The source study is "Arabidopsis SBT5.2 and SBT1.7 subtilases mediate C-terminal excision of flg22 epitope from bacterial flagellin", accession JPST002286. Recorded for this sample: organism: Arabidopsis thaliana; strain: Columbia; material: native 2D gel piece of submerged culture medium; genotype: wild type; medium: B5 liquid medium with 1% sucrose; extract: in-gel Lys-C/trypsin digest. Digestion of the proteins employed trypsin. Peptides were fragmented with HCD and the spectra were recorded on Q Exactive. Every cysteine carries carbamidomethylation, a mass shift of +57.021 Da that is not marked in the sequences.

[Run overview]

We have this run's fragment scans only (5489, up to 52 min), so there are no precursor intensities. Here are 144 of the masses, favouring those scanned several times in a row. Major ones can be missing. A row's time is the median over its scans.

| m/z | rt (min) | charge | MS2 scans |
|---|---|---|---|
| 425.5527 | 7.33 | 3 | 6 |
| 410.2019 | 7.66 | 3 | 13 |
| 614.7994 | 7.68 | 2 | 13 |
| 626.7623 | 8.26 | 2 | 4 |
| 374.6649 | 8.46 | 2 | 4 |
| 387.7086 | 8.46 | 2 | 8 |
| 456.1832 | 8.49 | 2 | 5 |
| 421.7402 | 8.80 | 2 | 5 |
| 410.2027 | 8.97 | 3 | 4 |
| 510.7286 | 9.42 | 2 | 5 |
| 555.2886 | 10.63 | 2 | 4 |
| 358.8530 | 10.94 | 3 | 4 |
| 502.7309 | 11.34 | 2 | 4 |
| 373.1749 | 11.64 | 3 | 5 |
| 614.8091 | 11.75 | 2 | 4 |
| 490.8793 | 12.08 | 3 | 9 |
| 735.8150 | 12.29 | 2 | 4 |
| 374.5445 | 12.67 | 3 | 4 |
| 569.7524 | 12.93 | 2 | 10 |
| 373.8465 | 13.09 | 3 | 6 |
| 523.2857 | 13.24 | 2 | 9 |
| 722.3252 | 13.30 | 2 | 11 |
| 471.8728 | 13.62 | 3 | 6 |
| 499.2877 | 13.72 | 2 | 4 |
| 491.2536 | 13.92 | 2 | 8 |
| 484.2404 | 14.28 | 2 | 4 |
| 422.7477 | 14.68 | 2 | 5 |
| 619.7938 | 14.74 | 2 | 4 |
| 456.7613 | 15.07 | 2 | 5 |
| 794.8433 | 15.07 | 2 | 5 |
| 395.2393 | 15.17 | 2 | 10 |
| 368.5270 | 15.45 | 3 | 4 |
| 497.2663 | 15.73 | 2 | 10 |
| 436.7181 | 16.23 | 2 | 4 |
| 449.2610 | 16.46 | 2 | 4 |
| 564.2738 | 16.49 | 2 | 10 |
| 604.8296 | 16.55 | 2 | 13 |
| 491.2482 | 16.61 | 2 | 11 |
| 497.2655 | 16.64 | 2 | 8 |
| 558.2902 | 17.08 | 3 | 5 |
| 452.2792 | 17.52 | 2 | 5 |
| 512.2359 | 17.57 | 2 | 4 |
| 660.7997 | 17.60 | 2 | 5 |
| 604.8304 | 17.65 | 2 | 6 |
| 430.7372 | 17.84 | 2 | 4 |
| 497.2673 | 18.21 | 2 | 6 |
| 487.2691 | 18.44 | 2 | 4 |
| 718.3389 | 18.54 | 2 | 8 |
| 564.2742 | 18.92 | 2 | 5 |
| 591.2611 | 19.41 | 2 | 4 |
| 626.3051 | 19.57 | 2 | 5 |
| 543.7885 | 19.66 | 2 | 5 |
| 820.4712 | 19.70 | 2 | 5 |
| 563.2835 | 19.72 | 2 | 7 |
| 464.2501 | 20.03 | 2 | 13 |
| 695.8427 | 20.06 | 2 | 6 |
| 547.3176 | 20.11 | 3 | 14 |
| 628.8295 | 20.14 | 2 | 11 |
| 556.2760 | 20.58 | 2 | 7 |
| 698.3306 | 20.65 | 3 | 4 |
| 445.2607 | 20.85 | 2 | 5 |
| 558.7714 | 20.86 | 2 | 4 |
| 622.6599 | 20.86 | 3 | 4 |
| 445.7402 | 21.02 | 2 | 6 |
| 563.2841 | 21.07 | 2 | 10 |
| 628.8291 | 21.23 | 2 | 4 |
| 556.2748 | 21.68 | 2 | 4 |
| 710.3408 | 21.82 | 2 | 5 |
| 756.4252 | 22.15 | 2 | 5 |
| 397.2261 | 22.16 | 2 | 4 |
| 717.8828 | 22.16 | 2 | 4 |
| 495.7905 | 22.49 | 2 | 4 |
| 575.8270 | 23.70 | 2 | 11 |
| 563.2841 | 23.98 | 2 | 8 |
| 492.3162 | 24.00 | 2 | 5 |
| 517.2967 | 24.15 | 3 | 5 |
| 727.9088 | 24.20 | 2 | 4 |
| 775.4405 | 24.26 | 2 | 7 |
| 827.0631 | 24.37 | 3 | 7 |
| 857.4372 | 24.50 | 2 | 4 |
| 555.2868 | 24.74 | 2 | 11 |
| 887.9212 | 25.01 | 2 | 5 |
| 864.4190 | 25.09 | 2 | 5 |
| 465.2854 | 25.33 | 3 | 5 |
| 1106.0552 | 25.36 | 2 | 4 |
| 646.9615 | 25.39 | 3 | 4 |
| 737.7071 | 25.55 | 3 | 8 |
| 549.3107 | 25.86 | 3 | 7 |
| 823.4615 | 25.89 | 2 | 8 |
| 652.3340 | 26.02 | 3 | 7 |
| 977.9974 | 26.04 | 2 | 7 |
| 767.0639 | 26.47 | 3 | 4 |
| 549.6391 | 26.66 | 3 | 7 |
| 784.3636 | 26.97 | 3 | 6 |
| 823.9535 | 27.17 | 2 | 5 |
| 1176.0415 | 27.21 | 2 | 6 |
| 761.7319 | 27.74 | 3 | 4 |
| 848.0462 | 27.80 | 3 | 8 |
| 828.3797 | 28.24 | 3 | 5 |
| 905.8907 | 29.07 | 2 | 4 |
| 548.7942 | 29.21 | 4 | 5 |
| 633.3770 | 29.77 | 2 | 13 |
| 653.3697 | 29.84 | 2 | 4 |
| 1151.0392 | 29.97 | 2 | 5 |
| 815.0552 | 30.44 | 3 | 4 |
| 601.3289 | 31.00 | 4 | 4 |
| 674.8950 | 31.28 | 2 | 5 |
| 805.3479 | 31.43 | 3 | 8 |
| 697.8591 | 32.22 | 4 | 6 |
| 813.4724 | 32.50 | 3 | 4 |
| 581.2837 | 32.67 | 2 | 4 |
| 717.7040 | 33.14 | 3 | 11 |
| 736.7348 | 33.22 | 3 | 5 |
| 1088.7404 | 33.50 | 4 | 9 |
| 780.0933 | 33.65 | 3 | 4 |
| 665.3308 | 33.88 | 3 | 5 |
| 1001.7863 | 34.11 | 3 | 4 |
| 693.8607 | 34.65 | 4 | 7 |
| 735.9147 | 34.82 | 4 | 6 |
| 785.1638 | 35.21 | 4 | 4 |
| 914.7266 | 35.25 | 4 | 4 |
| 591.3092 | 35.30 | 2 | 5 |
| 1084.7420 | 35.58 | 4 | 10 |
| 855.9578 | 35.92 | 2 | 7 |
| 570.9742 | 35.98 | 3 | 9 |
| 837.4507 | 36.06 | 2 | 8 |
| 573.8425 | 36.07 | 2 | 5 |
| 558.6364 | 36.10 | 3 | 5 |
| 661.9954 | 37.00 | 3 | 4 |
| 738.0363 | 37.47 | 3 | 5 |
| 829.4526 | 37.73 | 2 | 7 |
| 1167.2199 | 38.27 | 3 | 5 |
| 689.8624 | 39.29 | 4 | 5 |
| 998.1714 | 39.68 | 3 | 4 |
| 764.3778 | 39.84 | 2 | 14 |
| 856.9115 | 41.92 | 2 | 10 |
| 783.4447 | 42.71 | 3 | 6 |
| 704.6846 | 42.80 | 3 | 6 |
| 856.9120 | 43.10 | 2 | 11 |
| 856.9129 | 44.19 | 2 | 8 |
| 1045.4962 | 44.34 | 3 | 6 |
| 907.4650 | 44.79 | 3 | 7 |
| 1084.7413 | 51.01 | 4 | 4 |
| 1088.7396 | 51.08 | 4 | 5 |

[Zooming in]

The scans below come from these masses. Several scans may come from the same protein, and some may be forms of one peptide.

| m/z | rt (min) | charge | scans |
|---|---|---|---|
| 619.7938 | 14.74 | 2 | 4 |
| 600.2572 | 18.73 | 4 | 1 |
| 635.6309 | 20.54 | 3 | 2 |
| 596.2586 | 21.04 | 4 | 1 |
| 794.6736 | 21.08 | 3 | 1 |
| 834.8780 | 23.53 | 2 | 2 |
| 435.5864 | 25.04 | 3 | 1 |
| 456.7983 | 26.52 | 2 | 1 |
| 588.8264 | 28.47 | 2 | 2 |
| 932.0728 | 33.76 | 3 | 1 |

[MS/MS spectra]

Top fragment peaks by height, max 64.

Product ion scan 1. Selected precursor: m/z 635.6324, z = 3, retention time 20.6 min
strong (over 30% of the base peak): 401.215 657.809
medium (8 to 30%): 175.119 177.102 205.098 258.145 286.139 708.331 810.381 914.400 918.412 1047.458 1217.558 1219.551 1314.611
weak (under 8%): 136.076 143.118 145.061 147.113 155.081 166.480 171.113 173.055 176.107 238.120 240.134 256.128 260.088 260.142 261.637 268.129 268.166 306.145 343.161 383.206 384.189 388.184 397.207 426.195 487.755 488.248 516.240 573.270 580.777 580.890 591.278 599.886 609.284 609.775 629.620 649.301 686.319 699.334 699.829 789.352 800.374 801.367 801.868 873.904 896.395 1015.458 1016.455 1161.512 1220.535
Peak assignments:
int(GI-28)	143.118
a2	145.061
int(PG)	155.081
int(GI)	171.113
b2	173.055
y1	175.119
int(GF-28)	177.102
int(GF)	205.098
int(TPG-18)	238.120
int(TPG)	256.128
a3	258.145
b3-18	268.129
int(PGI)	268.166
b3	286.139
int(GFT)	306.145
b4	343.161
y3-18	383.206
y3-17	384.189
int(PGIE)	397.207
y3	401.215
y4	516.240
b6-18	573.270
y9^2	580.777
b6	591.278
y10^2	609.284
y11-17^2	649.301
y11^2	657.809
b13-18^2	686.319
y12-18^2	699.334
y12^2	708.331
b15^2	801.367
y14-17^2	801.868
y14^2	810.381
y7	918.412
y8	1047.458
y10	1217.558
y11	1314.611
Interpretation: DGIGFTPGIECNKDPER
Certainty: firm, 99%

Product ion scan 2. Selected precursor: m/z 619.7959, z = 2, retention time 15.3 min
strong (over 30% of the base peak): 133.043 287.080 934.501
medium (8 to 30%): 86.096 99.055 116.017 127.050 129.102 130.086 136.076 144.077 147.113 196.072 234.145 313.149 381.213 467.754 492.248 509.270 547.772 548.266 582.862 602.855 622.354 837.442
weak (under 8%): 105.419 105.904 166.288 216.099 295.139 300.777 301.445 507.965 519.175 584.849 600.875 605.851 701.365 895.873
Peak assignments:
Imm-L/I	86.096
b2-18	127.050
y1-18	129.102
y1-17	130.086
Imm-C(cam)	133.043
y1	147.113
int(SQ)	216.099
y2	234.145
b3-18	287.080
int(PSQ-18)	295.139
int(PSQ)	313.149
y3	381.213
y8^2	467.754
y4-17	492.248
y4	509.270
y9^2	547.772
y5	622.354
int(PSQIQF)	701.365
y7	837.442
y8	934.501
Interpretation: GSCPSQIQFSK
Certainty: firm, 99%

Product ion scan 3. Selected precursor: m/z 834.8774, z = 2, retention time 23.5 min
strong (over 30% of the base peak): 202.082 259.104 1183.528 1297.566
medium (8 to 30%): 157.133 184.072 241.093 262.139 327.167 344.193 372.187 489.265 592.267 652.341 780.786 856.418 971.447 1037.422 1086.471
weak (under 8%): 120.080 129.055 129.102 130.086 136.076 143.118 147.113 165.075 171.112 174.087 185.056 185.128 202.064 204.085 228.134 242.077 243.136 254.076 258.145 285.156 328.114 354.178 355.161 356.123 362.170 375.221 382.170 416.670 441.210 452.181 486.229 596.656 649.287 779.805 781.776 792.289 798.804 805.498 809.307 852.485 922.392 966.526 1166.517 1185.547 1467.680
Peak assignments:
Imm-F	120.080
y1-18	129.102
y1-17	130.086
Imm-Y	136.076
int(GI-28)	143.118
y1	147.113
int(GI)	171.112
a2	174.087
b2-18	184.072
b2-17	185.056
b2	202.082
int(IN)	228.134
b3-18	241.093
b3-17	242.077
int(SGI)	258.145
b3	259.104
y2	262.139
int(GIN)	285.156
int(PDD)	328.114
a4	344.193
b4-18	354.178
b4-17	355.161
b4	372.187
y3	375.221
b5	486.229
y4	489.265
y10^2	592.267
y11^2	649.287
y7	856.418
y8	971.447
y9	1086.471
y10	1183.528
y11	1297.566
y13	1467.680
Interpretation: NSGINPDDGFYNLDK
Certainty: firm, 99%

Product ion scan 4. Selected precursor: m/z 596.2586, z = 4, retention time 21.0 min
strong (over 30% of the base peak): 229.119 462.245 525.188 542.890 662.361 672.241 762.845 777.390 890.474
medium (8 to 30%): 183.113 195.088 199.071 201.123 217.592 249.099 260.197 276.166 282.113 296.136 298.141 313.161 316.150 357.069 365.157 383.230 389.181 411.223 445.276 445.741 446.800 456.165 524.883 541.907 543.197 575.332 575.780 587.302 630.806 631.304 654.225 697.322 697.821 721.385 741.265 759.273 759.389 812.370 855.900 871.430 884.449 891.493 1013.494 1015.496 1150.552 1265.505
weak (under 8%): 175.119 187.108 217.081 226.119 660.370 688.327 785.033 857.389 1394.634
Peak assignments:
b2	195.088
y2	260.197
b3	296.136
int(ESV-18)	298.141
int(ESV)	316.150
y4	445.276
b4	456.165
b5-18	525.188
b5	543.197
y9^2	575.780
y10-18^2	630.806
y10-18^2 13C	631.304
b6-18	654.225
b6	672.241
y11^2	697.322
y11^2 13C	697.821
y6	721.385
b7-18	741.265
b7	759.273
y12^2	762.845
y13^2	812.370
y14^2	855.900
y7	884.449
y8	1013.494
y9	1150.552
Interpretation: HGTCSESVMDQHEYFENALK
Certainty: firm, 99%

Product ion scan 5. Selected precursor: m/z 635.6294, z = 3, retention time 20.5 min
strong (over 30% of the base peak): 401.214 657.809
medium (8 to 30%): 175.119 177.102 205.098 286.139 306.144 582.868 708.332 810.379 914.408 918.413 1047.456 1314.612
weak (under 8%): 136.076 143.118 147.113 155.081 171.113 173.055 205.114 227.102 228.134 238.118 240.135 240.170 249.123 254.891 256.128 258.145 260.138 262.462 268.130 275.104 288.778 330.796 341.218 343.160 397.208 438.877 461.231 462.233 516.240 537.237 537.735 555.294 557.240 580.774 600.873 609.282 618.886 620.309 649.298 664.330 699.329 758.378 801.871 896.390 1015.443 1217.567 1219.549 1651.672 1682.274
The same precursor as scan 1 and at about the same time. Recurring here: scan 1's y8, y9^2, y10, y10^2, y11, y11^2, y12^2 and y14^2.
Peak assignments:
int(GI-28)	143.118
int(PG)	155.081
int(GI)	171.113
b2	173.055
y1	175.119
int(GF-28)	177.102
int(GF)	205.098
int(PE)	227.102
int(GIG)	228.134
int(TPG-18)	238.118
int(FT)	249.123
int(TPG)	256.128
a3	258.145
b3-18	268.130
b3	286.139
int(GFT)	306.144
b4	343.160
int(PGIE)	397.208
y3	401.214
y4	516.240
int(PGIEC)	557.240
y9^2	580.774
y10^2	609.282
y11-17^2	649.298
y11^2	657.809
y12-18^2	699.329
y12^2	708.332
y6	758.378
y14-17^2	801.871
y14^2	810.379
y7	918.413
y8	1047.456
y10	1217.567
y11	1314.612
Interpretation: DGIGFTPGIECNKDPER
Certainty: firm, 99%

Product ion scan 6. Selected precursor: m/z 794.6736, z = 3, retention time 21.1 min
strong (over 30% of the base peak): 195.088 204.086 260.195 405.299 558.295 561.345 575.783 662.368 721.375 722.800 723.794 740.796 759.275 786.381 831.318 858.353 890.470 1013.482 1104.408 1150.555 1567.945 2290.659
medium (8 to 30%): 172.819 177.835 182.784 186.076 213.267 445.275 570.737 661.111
The same neutral mass as scan 4, at another charge and at about the same time. Shared peaks include that scan's b2, b7, y2, y4, y6, y8, y9 and y9^2.
Peak assignments:
b2	195.088
y2	260.195
y4	445.275
y9^2	575.783
y6	721.375
b13-18^2	740.796
b7	759.275
b14^2	831.318
b8	858.353
y8	1013.482
b10	1104.408
y9	1150.555
Interpretation: HGTCSESVMDQHEYFENALK
Certainty: good, 90%

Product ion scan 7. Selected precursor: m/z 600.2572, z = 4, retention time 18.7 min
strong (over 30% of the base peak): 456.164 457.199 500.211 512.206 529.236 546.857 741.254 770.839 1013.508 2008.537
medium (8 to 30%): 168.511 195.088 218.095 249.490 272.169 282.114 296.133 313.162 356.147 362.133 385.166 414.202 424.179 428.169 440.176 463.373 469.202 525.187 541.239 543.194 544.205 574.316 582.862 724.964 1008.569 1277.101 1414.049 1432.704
Against scan 4, this peptide measures about 15.99 Da heavier. Recurring here: that scan's b2, b3, b4 and b5. Moved by the same mass, divided by the ion's charge: scan 4's y12^2 to 770.839.
Peak assignments:
b2	195.088
b3	296.133
a4	428.169
int(EYF)	440.176
b4	456.164
b5-18	525.187
b5	543.194
y5	574.316
b7-18	741.254
y12^2	770.839
Interpretation: HGTCSESVM[Oxidation]DQHEYFENALK
Certainty: good, 90%

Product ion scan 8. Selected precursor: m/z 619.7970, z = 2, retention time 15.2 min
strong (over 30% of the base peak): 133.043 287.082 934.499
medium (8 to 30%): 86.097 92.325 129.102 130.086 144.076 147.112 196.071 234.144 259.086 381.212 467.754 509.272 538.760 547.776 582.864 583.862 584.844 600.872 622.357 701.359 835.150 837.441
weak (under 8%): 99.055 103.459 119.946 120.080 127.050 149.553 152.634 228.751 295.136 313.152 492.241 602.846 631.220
Same precursor as scan 2 and at about the same time. Shared peaks include that scan's y1, y2, y3, y4, y5, y7, y8 and y8^2.
Peak assignments:
Imm-L/I	86.097
Imm-F	120.080
b2-18	127.050
y1-18	129.102
y1-17	130.086
Imm-C(cam)	133.043
y1	147.112
y2	234.144
b3-18	287.082
int(PSQ)	313.152
y3	381.212
y8^2	467.754
y4-17	492.241
y4	509.272
y9-18^2	538.760
y5	622.357
int(PSQIQF)	701.359
y7	837.441
y8	934.499
Interpretation: GSCPSQIQFSK
Certainty: firm, 99%

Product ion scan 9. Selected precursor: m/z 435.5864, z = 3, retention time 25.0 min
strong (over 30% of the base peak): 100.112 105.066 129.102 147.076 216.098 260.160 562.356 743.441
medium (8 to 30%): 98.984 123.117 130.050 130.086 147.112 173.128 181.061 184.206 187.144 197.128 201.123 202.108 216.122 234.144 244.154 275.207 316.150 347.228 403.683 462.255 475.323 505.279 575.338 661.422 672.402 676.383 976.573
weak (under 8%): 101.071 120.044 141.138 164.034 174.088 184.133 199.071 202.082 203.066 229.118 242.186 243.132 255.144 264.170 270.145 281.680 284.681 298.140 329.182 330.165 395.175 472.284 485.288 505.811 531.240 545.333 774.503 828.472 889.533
Peak assignments:
Imm-Q	101.071
y1-18	129.102
y1-17	130.086
y1	147.112
b2-17	199.071
b2	216.098
y2	275.207
y5^2	281.680
int(ISD-18)	298.140
int(ISD)	316.150
b3	329.182
y4	475.323
b5	531.240
y10^2	545.333
y5	562.356
y6	661.422
y7	774.503
y8	889.533
y9	976.573
Interpretation: SQISDLVSSLKK
Certainty: firm, 99%

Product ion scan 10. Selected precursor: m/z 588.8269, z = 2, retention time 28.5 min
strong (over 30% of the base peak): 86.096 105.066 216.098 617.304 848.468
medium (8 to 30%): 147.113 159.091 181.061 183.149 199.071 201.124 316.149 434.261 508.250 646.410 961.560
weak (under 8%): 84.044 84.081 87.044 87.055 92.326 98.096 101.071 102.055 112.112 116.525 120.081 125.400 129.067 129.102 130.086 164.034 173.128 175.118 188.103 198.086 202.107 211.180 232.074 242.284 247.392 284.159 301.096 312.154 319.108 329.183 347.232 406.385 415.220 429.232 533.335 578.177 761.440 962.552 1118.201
Compared with scan 9, the neutral mass is about 128.10 Da lighter. Shared peaks include that scan's b2, b3 and y1. Moved by the same mass: scan 9's y4 to 347.232 (y3 here), y5 to 434.261 (y4 here), y6 to 533.335 (y5 here), y7 to 646.410 (y6 here), y8 to 761.440 (y7 here).
Peak assignments:
Imm-Q-17	84.044
Imm-K-17	84.081
Imm-L/I	86.096
Imm-Q	101.071
y1-18	129.102
y1-17	130.086
y1	147.113
int(IS-28)	173.128
a2	188.103
b2-18	198.086
b2-17	199.071
int(IS)	201.124
b2	216.098
b3-17	312.154
int(ISD)	316.149
b3	329.183
y3	347.232
int(SDLV)	415.220
int(ISDL)	429.232
y4	434.261
y5	533.335
y6	646.410
y7	761.440
y8	848.468
y9	961.560
Interpretation: SQISDLVSSLK
Certainty: firm, 99%

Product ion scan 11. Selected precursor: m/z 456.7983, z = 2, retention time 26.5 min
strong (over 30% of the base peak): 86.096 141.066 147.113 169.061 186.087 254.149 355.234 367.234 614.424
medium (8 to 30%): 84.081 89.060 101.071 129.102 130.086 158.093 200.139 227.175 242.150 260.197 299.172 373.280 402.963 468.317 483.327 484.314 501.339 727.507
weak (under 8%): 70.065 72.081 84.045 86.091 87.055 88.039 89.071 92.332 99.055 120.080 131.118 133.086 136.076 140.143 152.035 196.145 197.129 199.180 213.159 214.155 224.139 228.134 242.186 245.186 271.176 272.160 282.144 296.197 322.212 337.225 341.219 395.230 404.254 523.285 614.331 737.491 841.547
Peak assignments:
Imm-Q-17	84.045
Imm-K-17	84.081
Imm-L/I	86.096
Imm-N	87.055
Imm-Q	101.071
y1-18	129.102
y1-17	130.086
y1	147.113
a2	158.093
b2-17	169.061
b2	186.087
int(LL-28)	199.180
int(NL-28)	200.139
int(LQ-28)	214.155
int(LL)	227.175
int(NL)	228.134
int(LQ)	242.150
y2-18	242.186
y2	260.197
a3	271.176
b3-17	282.144
b3	299.172
int(NLL)	341.219
int(LLQ)	355.234
y3	373.280
b4-17	395.230
int(LLQI)	468.317
y4-18	483.327
y4-17	484.314
y4	501.339
b5-17	523.285
y5	614.424
y6	727.507
y7	841.547
Interpretation: ANLLQILK
Certainty: firm, 99%

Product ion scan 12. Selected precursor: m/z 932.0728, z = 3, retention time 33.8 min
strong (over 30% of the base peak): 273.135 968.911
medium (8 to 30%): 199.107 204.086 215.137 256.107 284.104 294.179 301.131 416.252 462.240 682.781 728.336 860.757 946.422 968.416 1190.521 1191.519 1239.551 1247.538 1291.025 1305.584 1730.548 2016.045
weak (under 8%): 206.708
Peak assignments:
int(PT)	199.107
int(TL)	215.137
a2	273.135
b2-17	284.104
b2	301.131
y3	462.240
y5	728.336
y15^2	968.416
y15^2 13C	968.911
y8	1190.521
y8 13C	1191.519
y20^2	1247.538
Interpretation: NWPTLSCPSNEGFNFWEHEWEK
Certainty: tentative, 60%

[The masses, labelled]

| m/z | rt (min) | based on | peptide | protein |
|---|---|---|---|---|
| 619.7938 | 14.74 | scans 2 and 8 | GSCPSQIQFSK | F7A19.32 protein (Q9XI64) |
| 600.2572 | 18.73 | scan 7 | HGTCSESVM[Oxidation]DQHEYFENALK | F7A19.32 protein (Q9XI64) |
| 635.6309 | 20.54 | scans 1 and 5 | DGIGFTPGIECNKDPER | F7A19.32 protein (Q9XI64) |
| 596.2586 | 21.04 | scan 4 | HGTCSESVMDQHEYFENALK | F7A19.32 protein (Q9XI64) |
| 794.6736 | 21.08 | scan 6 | HGTCSESVMDQHEYFENALK | F7A19.32 protein (Q9XI64) |
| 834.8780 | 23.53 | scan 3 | NSGINPDDGFYNLDK | F7A19.32 protein (Q9XI64) |
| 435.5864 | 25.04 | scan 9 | SQISDLVSSLKK | F7A19.32 protein (Q9XI64) |
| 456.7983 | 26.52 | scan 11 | ANLLQILK | F7A19.32 protein (Q9XI64) |
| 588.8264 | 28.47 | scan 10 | SQISDLVSSLK | F7A19.32 protein (Q9XI64) |
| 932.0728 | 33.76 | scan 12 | NWPTLSCPSNEGFNFWEHEWEK (uncertain) | F7A19.32 protein (Q9XI64), if the peptide is right |

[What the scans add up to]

- Scans 1, 2, 3, 4, 5, 6, 7, 8, 9, 10 and 11: 7 peptides of F7A19.32 protein (At1g14220, Q9XI64, Arabidopsis thaliana). These scans cover residues 87-98, 121-140, 145-167, 174-190 and 217-227 of its 228 residues. Scan 12 may belong here too.